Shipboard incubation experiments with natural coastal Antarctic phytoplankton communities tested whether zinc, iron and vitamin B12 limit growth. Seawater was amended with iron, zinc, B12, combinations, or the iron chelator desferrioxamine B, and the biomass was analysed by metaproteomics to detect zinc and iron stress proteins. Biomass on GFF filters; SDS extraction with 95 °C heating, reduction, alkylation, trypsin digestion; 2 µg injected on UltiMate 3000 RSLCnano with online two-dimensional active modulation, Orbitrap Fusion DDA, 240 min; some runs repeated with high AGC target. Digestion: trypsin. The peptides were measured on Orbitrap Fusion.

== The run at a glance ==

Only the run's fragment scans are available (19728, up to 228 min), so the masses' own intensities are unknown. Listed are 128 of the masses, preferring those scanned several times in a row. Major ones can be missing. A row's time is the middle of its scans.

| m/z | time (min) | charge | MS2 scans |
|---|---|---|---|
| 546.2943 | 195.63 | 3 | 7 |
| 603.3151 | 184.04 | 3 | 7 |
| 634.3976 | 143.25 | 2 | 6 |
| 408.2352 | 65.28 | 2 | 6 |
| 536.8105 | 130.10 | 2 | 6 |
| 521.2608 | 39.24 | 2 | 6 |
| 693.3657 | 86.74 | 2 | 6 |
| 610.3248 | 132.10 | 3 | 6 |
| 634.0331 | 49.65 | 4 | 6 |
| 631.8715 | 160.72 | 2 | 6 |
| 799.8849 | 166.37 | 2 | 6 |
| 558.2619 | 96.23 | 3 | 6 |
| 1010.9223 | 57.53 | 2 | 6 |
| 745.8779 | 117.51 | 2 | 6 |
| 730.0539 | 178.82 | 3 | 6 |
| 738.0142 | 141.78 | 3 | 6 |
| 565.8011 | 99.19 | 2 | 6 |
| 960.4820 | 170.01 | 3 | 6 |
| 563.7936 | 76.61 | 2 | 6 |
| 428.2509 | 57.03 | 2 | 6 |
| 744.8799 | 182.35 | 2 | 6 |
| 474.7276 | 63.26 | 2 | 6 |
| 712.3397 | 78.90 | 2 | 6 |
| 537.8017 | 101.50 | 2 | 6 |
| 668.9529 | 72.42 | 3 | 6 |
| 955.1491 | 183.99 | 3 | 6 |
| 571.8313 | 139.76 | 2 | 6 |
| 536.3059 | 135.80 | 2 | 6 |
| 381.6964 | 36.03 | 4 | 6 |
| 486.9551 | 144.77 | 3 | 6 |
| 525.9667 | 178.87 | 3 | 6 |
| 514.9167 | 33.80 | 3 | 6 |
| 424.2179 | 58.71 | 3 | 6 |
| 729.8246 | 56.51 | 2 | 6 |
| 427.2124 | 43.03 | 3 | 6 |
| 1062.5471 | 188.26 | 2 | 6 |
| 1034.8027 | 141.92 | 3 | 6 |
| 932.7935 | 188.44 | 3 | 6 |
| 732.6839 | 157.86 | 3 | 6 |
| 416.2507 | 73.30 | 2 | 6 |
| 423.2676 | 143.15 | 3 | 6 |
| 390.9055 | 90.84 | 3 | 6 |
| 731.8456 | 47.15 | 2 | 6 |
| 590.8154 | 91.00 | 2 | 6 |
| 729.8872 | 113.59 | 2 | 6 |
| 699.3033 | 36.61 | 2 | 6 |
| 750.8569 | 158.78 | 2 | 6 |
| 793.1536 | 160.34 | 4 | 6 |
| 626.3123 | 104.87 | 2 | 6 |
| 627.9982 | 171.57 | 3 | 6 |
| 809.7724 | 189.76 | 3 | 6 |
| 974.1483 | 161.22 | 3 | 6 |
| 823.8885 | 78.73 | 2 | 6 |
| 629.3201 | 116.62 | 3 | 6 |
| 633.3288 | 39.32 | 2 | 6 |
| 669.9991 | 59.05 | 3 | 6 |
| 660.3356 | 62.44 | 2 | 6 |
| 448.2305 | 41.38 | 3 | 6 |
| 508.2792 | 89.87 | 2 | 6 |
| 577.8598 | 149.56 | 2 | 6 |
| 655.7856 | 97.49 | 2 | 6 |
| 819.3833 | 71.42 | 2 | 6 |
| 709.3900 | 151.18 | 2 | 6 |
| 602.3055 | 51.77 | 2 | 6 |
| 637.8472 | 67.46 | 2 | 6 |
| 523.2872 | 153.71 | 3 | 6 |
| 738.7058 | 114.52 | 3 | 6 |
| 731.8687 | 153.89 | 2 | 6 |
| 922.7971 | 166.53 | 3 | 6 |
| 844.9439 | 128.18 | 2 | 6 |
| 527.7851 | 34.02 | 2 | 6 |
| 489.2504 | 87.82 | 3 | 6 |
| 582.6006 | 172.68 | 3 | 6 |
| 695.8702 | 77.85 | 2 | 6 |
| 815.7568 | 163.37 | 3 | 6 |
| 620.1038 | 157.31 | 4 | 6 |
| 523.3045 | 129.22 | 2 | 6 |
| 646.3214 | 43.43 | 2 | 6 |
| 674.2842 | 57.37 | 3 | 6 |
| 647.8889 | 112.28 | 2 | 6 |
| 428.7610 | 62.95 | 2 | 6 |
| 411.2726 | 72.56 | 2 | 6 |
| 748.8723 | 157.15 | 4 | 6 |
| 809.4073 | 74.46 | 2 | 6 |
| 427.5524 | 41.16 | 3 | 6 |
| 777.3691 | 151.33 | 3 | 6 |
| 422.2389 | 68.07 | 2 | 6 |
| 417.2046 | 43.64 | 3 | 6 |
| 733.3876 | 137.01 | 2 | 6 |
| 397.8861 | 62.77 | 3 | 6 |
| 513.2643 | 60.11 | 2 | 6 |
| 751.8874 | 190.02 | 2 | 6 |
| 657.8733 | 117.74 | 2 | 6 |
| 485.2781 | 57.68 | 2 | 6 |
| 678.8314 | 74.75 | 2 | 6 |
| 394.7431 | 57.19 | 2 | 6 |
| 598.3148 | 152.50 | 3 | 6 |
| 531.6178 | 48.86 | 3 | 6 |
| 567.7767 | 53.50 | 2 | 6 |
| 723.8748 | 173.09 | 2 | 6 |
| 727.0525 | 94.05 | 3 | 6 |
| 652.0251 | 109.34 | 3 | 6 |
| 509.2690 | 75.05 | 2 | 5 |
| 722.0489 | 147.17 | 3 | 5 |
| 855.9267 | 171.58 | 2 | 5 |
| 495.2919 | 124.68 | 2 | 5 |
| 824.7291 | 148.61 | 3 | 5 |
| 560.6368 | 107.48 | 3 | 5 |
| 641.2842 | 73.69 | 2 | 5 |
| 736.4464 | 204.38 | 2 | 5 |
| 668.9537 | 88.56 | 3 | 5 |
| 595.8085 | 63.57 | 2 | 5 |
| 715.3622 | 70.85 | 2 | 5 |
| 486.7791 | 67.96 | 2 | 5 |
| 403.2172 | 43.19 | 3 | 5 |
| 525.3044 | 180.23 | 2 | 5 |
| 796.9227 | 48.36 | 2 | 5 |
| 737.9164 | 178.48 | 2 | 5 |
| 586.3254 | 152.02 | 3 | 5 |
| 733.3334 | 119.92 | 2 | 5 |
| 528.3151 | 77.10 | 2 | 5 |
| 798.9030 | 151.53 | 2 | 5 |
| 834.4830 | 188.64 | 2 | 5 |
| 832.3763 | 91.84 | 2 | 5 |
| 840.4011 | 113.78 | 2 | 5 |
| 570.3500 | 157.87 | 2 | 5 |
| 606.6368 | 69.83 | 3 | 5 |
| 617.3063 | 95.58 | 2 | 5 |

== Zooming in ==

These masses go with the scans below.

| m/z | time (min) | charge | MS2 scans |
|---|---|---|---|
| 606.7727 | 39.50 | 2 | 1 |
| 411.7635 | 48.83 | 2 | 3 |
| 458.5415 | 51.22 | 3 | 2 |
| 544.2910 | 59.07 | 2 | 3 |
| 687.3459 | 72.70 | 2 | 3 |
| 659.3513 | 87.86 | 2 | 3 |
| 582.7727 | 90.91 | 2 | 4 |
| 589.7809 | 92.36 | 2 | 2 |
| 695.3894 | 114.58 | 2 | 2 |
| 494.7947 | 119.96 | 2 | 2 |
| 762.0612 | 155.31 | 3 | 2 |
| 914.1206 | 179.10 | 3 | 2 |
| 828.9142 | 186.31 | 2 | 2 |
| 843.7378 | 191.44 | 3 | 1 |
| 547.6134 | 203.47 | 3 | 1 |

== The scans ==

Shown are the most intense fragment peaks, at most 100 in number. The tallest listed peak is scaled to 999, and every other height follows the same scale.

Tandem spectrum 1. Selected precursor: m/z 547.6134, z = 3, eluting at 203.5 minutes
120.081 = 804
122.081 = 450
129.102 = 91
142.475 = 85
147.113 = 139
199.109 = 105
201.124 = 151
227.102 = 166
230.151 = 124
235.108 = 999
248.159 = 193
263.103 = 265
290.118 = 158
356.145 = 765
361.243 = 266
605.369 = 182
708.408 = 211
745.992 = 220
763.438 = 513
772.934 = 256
Potential peptides: {"DFFPEEISAMILTK": "probable, 90%"}
Interpreted peaks: 147.113 -> y1; 248.159 -> y2; 361.243 -> y3; 605.369 -> y5; 763.438 -> y7; 263.103 -> b2; 129.102 -> y1-H2O; 230.151 -> y2-H2O; 235.108 -> a2; 199.109 -> internal PE-CO; 201.124 -> internal IS; 227.102 -> internal PE; 290.118 -> internal SAM; 356.145 -> internal PEE; 120.081 -> imm(F)

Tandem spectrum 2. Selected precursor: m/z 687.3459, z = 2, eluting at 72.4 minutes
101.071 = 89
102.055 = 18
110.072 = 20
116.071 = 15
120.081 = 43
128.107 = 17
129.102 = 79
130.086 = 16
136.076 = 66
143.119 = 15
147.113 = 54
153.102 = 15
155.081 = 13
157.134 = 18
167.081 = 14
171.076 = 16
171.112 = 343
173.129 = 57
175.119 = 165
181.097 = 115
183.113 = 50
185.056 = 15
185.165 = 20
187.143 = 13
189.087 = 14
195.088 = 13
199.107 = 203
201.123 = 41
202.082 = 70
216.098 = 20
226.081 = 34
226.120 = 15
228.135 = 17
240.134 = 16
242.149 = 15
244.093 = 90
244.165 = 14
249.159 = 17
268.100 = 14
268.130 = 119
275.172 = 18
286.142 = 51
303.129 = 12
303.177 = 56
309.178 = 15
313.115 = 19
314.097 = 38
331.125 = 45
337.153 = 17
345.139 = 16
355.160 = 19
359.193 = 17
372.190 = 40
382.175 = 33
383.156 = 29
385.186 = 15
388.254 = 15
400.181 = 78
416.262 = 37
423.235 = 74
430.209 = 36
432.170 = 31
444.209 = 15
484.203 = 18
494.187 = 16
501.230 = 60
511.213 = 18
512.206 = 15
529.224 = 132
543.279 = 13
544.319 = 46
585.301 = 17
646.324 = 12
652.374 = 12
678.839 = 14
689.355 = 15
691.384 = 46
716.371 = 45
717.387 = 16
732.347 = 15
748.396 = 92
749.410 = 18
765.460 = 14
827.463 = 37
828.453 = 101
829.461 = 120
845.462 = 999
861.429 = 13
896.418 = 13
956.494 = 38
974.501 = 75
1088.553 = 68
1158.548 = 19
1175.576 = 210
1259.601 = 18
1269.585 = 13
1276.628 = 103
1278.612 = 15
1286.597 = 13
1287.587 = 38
Potential peptides: {"PTSNEPGFQLQR": "confident, 99%"}
Interpreted peaks: 175.119 -> y1; 303.177 -> y2; 416.262 -> y3; 544.319 -> y4; 691.384 -> y5; 845.462 -> y7; 423.235 -> y7++; 974.501 -> y8; 1088.553 -> y9; 1175.576 -> y10; 1276.628 -> y11; 199.107 -> b2; 286.142 -> b3; 400.181 -> b4; 529.224 -> b5; 956.494 -> y8-H2O; 1158.548 -> y10-NH3; 1259.601 -> y11-NH3; 181.097 -> b2-H2O; 268.130 -> b3-H2O; 382.175 -> b4-H2O; 383.156 -> b4-NH3; 511.213 -> b5-H2O; 171.112 -> a2; 372.190 -> a4; 501.230 -> a5; 678.839 -> precursor-NH3++; 155.081 -> internal PG; 171.076 -> internal TS-H2O; 189.087 -> internal TS; 202.082 -> internal SN; 216.098 -> internal NE-CO; 226.081 -> internal NE-H2O; 242.149 -> internal QL; 244.093 -> internal NE; 303.129 -> internal TSN; 313.115 -> internal SNE-H2O; 331.125 -> internal SNE; 430.209 -> internal PGFQ; 432.170 -> internal TSNE; 101.071 -> imm(Q); 102.055 -> imm(E); 120.081 -> imm(F)

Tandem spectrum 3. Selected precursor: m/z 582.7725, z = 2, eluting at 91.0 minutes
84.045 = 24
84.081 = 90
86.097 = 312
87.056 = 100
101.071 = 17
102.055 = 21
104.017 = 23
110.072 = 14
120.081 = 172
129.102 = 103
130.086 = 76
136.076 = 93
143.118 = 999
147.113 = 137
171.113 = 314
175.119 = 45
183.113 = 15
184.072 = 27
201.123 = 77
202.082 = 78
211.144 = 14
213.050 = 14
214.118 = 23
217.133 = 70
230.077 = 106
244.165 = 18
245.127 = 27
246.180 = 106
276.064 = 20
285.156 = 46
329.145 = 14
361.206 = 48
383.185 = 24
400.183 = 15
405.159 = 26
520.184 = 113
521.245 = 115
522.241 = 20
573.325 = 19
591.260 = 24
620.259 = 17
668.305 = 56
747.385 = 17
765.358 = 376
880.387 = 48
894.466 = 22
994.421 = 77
Potential peptides: {"AVNDPFC[+57.0215]DVK": "confident, 99%"}
Interpreted peaks: 147.113 -> y1; 246.180 -> y2; 361.206 -> y3; 521.245 -> y4; 668.305 -> y5; 765.358 -> y6; 383.185 -> y6++; 880.387 -> y7; 994.421 -> y8; 171.113 -> b2; 285.156 -> b3; 400.183 -> b4; 129.102 -> y1-H2O; 130.086 -> y1-NH3; 143.118 -> a2; 202.082 -> internal ND-CO; 214.118 -> internal VN; 217.133 -> internal PF-CO; 230.077 -> internal ND; 245.127 -> internal PF; 276.064 -> internal C[+57.0215]D; 329.145 -> internal VND; 405.159 -> internal PFC[+57.0215]; 520.184 -> internal DPFC[+57.0215]; 84.081 -> imm(K-NH3); 87.056 -> imm(N); 120.081 -> imm(F)

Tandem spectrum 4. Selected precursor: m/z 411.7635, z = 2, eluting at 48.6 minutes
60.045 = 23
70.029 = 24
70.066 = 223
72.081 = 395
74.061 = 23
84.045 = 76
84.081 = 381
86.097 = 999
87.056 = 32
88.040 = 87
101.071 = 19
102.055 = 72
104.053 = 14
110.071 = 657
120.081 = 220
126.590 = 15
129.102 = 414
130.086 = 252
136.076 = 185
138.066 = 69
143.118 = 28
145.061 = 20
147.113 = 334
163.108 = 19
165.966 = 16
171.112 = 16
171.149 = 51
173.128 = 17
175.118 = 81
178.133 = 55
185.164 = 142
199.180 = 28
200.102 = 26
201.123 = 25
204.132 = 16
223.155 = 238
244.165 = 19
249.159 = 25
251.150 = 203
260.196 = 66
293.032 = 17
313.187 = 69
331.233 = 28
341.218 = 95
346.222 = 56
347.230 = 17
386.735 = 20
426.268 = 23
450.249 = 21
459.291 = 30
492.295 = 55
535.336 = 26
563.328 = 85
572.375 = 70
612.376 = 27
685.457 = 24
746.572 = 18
Potential peptides: {"HLLQALK": "confident, 99%"}
Interpreted peaks: 147.113 -> y1; 260.196 -> y2; 331.233 -> y3; 459.291 -> y4; 572.375 -> y5; 685.457 -> y6; 251.150 -> b2; 492.295 -> b4; 563.328 -> b5; 129.102 -> y1-H2O; 130.086 -> y1-NH3; 346.222 -> b3-H2O; 223.155 -> a2; 535.336 -> a5; 200.102 -> internal QA; 313.187 -> internal LQA; 426.268 -> internal LLQA; 84.045 -> imm(Q-NH3); 84.081 -> imm(K-NH3); 86.097 -> imm(L/I); 101.071 -> imm(Q); 110.071 -> imm(H)

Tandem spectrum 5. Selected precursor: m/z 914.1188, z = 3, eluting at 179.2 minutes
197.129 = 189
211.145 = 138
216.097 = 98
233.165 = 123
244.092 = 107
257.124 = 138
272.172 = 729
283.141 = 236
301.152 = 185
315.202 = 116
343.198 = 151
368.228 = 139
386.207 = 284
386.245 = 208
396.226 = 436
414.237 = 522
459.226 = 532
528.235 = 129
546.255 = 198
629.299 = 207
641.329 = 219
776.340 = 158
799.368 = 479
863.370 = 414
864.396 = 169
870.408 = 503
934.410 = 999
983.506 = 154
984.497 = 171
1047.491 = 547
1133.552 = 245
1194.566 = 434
Potential peptides: {"AATGLPVFDSITTSNAFIASM[+15.9949]QDNPR": "probable, 90%"}
Interpreted peaks: 272.172 -> y2; 629.299 -> y5; 776.340 -> y6; 863.370 -> y7; 934.410 -> y8; 1047.491 -> y9; 1194.566 -> y10; 301.152 -> b4; 414.237 -> b5; 799.368 -> y7-CH4SO; 870.408 -> y8-CH4SO; 283.141 -> b4-H2O; 396.226 -> b5-H2O; 197.129 -> internal PV; 211.145 -> internal LP; 216.097 -> internal QD-CO; 244.092 -> internal QD; 343.198 -> internal ATGL; 459.226 -> internal PVFD; 546.255 -> internal PVFDS

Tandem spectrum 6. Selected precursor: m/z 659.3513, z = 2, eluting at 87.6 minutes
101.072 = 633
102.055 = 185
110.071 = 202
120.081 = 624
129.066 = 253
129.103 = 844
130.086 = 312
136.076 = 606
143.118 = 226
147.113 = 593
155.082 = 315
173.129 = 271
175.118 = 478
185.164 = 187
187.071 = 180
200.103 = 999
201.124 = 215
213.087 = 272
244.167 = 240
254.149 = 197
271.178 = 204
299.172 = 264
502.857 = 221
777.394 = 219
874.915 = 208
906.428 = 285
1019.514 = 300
Potential peptides: unassigned

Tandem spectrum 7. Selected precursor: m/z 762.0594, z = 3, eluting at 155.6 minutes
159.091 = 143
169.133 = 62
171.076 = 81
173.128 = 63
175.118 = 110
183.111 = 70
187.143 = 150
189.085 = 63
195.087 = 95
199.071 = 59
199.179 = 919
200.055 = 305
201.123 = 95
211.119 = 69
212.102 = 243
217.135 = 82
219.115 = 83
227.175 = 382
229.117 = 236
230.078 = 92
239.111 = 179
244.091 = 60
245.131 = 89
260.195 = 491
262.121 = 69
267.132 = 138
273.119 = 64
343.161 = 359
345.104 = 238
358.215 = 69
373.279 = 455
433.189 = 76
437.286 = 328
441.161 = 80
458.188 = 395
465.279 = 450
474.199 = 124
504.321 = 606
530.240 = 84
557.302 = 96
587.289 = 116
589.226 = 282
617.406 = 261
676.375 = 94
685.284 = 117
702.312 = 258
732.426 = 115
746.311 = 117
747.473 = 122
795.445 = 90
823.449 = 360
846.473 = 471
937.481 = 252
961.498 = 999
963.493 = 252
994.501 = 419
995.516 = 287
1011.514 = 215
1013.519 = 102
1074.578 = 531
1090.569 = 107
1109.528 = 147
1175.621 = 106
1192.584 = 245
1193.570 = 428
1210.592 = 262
Potential peptides: none found

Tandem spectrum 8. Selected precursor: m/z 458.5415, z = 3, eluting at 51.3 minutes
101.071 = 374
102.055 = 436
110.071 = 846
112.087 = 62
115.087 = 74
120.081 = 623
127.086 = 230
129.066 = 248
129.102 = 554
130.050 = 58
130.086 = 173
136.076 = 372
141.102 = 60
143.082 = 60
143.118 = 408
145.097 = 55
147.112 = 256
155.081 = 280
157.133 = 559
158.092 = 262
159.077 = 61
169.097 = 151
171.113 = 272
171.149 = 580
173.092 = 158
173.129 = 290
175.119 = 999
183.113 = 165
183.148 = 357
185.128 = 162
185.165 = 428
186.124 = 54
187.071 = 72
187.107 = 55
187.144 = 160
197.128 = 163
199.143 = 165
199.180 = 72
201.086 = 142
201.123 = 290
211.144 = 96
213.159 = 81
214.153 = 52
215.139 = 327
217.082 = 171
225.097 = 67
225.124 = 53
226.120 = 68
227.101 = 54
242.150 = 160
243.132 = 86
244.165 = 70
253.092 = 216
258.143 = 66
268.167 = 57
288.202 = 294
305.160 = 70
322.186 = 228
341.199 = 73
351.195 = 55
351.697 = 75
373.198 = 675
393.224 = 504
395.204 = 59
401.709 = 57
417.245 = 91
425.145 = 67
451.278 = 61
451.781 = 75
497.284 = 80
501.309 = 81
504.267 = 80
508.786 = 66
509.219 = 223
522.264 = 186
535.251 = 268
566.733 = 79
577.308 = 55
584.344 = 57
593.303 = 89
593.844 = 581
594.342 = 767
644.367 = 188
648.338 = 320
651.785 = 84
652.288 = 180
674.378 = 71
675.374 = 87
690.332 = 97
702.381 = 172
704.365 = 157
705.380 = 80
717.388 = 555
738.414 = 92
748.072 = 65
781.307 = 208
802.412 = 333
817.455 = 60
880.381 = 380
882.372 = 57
Potential peptides: {"AGIDHGDDAEAFR": "confident, 99%"}
Interpreted peaks: 175.119 -> y1; 322.186 -> y2; 393.224 -> y3; 522.264 -> y4; 593.303 -> y5; 880.381 -> y8; 509.219 -> y9++; 566.733 -> y10++; 651.785 -> y12++; 129.066 -> b2; 242.150 -> b3; 781.307 -> b8; 158.092 -> y1-NH3; 305.160 -> y2-NH3; 101.071 -> a2; 214.153 -> a3; 102.055 -> imm(E); 110.071 -> imm(H); 112.087 -> imm(R-NH3); 120.081 -> imm(F)

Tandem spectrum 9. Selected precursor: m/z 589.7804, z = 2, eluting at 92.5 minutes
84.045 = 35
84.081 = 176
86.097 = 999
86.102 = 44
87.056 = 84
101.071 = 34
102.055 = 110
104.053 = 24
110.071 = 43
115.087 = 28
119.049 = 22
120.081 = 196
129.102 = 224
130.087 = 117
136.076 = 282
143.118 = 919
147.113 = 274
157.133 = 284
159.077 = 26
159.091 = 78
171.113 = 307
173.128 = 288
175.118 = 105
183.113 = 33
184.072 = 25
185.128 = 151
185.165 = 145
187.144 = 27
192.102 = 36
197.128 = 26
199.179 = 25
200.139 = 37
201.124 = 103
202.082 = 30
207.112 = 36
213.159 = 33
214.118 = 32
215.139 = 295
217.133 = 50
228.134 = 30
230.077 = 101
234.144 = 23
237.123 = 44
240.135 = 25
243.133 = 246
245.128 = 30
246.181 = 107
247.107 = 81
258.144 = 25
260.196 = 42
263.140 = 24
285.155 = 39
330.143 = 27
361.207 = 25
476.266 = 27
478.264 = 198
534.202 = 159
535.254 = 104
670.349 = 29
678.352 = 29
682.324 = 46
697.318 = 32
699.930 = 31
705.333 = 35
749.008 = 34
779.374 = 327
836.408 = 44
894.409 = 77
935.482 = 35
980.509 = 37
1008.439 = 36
Relative to scan 3, this peptide measures about 14.02 Da heavier. The peaks in common include that scan's b2, b3, y1, y2 and y3. Moved by the same mass: scan 3's y4 to 535.254, y5 to 682.324, y6 to 779.374, y7 to 894.409, y8 to 1008.439.
Potential peptides: {"AVNDPFC[+71.0371]DVK": "probable, 90%"}
Interpreted peaks: 147.113 -> y1; 246.181 -> y2; 361.207 -> y3; 535.254 -> y4; 682.324 -> y5; 779.374 -> y6; 894.409 -> y7; 1008.439 -> y8; 171.113 -> b2; 285.155 -> b3; 129.102 -> y1-H2O; 130.087 -> y1-NH3; 143.118 -> a2; 534.202 -> internal DPFC[+71.0371]; 84.081 -> imm(K-NH3); 87.056 -> imm(N); 120.081 -> imm(F)

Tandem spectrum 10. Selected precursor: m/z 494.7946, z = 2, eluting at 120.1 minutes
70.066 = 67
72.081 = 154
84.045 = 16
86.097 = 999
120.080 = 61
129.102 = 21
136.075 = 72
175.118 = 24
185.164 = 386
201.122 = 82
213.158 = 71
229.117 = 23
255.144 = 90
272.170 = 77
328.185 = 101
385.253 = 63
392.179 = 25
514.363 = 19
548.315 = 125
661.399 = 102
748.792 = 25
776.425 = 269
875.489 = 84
Potential peptides: {"IVDLYLPR": "confident, 99%"}
Interpreted peaks: 175.118 -> y1; 272.170 -> y2; 385.253 -> y3; 548.315 -> y4; 661.399 -> y5; 776.425 -> y6; 875.489 -> y7; 213.158 -> b2; 328.185 -> b3; 255.144 -> y2-NH3; 185.164 -> a2; 201.122 -> internal DL-CO; 229.117 -> internal DL; 392.179 -> internal DLY; 70.066 -> imm(P); 72.081 -> imm(V); 86.097 -> imm(L/I); 136.075 -> imm(Y)

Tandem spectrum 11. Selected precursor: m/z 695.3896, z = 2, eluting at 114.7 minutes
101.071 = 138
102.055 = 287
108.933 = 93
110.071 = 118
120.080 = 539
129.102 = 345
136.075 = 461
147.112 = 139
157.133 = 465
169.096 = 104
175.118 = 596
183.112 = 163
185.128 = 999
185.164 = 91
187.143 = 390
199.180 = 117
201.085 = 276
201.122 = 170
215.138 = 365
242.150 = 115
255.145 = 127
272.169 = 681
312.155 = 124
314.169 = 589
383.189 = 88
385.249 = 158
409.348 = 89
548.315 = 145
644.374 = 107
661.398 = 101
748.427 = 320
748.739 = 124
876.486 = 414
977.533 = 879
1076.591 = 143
Potential peptides: {"IAEVTQSIYIPR": "confident, 99%"}
Interpreted peaks: 175.118 -> y1; 272.169 -> y2; 385.249 -> y3; 548.315 -> y4; 661.398 -> y5; 748.427 -> y6; 876.486 -> y7; 977.533 -> y8; 1076.591 -> y9; 185.128 -> b2; 314.169 -> b3; 255.145 -> y2-NH3; 644.374 -> y5-NH3; 157.133 -> a2; 183.112 -> internal VT-H2O; 201.085 -> internal AE; 201.122 -> internal VT; 101.071 -> imm(Q); 102.055 -> imm(E); 136.075 -> imm(Y)

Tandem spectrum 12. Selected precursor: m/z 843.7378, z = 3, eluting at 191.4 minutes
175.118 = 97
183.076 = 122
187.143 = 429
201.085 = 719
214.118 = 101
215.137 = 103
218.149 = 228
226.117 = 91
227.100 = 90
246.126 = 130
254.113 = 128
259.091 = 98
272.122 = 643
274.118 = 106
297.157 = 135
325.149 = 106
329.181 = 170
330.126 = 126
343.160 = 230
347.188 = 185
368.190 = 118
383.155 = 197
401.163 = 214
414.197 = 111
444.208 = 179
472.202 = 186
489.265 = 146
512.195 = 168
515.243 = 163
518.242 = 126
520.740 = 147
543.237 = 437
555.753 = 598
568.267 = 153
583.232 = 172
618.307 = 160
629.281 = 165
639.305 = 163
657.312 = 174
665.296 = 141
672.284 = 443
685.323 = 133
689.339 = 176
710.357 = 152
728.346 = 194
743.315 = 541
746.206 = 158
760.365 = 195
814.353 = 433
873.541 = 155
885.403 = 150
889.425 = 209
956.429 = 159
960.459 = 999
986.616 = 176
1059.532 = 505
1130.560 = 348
Potential peptides: {"AAEAAEAAATAEAAAVAEAAEAAEAKAE": "probable, 90%"}
Interpreted peaks: 347.188 -> y3; 618.307 -> y6; 689.339 -> y7; 889.425 -> y9; 960.459 -> y10; 272.122 -> b3; 343.160 -> b4; 414.197 -> b5; 543.237 -> b6; 685.323 -> b8; 201.085 -> y2-H2O; 329.181 -> y3-H2O; 657.312 -> y14-NH3++; 728.346 -> y16-NH3++; 254.113 -> b3-H2O; 325.149 -> b4-H2O; 515.243 -> a6; 214.118 -> internal AAA; 401.163 -> internal EAAE

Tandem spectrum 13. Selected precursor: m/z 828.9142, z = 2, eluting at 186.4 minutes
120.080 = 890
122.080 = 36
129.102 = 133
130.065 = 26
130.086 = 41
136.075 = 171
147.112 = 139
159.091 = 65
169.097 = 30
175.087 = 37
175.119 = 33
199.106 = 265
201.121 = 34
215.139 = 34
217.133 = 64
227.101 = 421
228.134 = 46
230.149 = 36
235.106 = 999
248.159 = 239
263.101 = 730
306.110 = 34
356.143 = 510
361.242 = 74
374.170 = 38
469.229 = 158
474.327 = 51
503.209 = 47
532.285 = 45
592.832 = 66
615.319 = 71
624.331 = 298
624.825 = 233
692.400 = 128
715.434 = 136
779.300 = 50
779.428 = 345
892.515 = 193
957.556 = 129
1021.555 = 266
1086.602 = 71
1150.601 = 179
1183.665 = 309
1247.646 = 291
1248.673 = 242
Compared with scan 1, this peptide measures about 16.00 Da heavier. The peaks in common include that scan's b2, y1, y2 and y3. Moved by the same mass: that scan's y7 to 779.428.
Potential peptides: {"DFFPEEISAM[+15.9949]ILTK": "confident, 99%"}
Interpreted peaks: 147.112 -> y1; 248.159 -> y2; 361.242 -> y3; 474.327 -> y4; 692.400 -> y6; 779.428 -> y7; 892.515 -> y8; 1021.555 -> y9; 1150.601 -> y10; 1247.646 -> y11; 624.331 -> y11++; 263.101 -> b2; 129.102 -> y1-H2O; 130.086 -> y1-NH3; 230.149 -> y2-H2O; 715.434 -> y7-CH4SO; 957.556 -> y9-CH4SO; 1086.602 -> y10-CH4SO; 615.319 -> y11-H2O++; 235.106 -> a2; 199.106 -> internal PE-CO; 201.121 -> internal IS; 215.139 -> internal LT; 227.101 -> internal PE; 306.110 -> internal SAM[+15.9949]; 356.143 -> internal PEE; 374.170 -> internal FPE; 469.229 -> internal PEEI; 503.209 -> internal FPEE; 120.080 -> imm(F)

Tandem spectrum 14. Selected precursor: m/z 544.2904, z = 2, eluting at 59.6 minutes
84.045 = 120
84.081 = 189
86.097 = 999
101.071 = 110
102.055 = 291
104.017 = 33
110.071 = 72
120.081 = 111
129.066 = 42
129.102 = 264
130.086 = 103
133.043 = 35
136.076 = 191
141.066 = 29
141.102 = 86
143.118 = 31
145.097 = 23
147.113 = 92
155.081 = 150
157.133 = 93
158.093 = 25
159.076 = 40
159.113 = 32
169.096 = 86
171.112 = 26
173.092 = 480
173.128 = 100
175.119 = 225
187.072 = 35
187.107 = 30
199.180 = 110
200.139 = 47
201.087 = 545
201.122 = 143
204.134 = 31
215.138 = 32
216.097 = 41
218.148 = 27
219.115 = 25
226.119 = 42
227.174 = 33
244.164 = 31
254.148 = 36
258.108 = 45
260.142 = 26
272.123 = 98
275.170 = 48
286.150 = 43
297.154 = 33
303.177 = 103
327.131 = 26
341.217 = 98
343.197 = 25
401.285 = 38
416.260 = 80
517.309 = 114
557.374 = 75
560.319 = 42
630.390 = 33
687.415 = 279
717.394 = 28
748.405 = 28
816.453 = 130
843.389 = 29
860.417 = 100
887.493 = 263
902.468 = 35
Potential peptides: {"AEAEGLTLQR": "confident, 99%"}
Interpreted peaks: 175.119 -> y1; 303.177 -> y2; 416.260 -> y3; 517.309 -> y4; 630.390 -> y5; 687.415 -> y6; 816.453 -> y7; 887.493 -> y8; 201.087 -> b2; 272.123 -> b3; 158.093 -> y1-NH3; 286.150 -> y2-NH3; 173.092 -> a2; 143.118 -> internal GL-CO; 159.076 -> internal EG-CO; 171.112 -> internal GL; 187.072 -> internal EG; 215.138 -> internal LT; 258.108 -> internal AEG; 343.197 -> internal TLQ; 84.045 -> imm(E-H2O); 86.097 -> imm(L/I); 101.071 -> imm(Q); 102.055 -> imm(E)

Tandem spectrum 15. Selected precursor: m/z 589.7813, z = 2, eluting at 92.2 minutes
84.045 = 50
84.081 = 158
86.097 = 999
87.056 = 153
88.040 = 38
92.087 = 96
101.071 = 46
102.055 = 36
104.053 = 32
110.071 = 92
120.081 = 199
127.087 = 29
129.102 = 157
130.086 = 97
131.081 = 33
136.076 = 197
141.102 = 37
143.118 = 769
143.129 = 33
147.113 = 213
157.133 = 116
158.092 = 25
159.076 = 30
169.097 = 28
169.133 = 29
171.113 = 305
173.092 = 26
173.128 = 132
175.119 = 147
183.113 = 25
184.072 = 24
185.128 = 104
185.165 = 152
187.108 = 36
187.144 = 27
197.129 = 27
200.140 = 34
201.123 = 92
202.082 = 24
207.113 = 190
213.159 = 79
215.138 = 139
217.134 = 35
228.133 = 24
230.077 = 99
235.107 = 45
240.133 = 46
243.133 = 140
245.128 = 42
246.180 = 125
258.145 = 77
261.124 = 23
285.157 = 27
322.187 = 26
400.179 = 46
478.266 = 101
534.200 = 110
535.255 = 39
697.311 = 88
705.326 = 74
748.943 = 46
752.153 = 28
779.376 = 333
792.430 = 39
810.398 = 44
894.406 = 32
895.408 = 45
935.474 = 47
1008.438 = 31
Potential peptides: unknown

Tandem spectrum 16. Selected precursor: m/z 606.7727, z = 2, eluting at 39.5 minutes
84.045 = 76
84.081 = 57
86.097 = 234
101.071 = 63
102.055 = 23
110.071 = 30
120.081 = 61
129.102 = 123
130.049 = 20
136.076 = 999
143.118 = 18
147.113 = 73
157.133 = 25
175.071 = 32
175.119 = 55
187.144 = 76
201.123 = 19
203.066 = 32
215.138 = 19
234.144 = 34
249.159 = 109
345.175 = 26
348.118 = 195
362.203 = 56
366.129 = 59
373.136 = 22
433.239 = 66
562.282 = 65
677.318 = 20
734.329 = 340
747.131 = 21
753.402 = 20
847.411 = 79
Potential peptides: {"DSYIGDEAQSK": "confident, 99%"}
Interpreted peaks: 147.113 -> y1; 234.144 -> y2; 362.203 -> y3; 433.239 -> y4; 562.282 -> y5; 734.329 -> y7; 847.411 -> y8; 203.066 -> b2; 366.129 -> b3; 129.102 -> y1-H2O; 345.175 -> y3-NH3; 348.118 -> b3-H2O; 175.071 -> a2; 373.136 -> internal GDEA; 84.045 -> imm(E-H2O); 84.081 -> imm(K-NH3); 86.097 -> imm(L/I); 101.071 -> imm(Q); 102.055 -> imm(E); 136.076 -> imm(Y)

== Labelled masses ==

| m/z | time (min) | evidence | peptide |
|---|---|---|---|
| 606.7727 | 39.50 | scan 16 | DSYIGDEAQSK |
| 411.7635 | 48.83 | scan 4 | HLLQALK |
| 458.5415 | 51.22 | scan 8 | AGIDHGDDAEAFR |
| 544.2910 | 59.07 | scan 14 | AEAEGLTLQR |
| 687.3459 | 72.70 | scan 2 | PTSNEPGFQLQR |
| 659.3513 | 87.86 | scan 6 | unlabelled |
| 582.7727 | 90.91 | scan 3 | AVNDPFC[+57.0215]DVK |
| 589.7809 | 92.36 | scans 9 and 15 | AVNDPFC[+71.0371]DVK |
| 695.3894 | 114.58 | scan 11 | IAEVTQSIYIPR |
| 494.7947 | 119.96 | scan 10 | IVDLYLPR |
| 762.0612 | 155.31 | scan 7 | unlabelled |
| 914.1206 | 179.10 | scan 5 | AATGLPVFDSITTSNAFIASM[+15.9949]QDNPR |
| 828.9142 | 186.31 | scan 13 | DFFPEEISAM[+15.9949]ILTK |
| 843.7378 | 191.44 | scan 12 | AAEAAEAAATAEAAAVAEAAEAAEAKAE |
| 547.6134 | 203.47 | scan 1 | DFFPEEISAMILTK |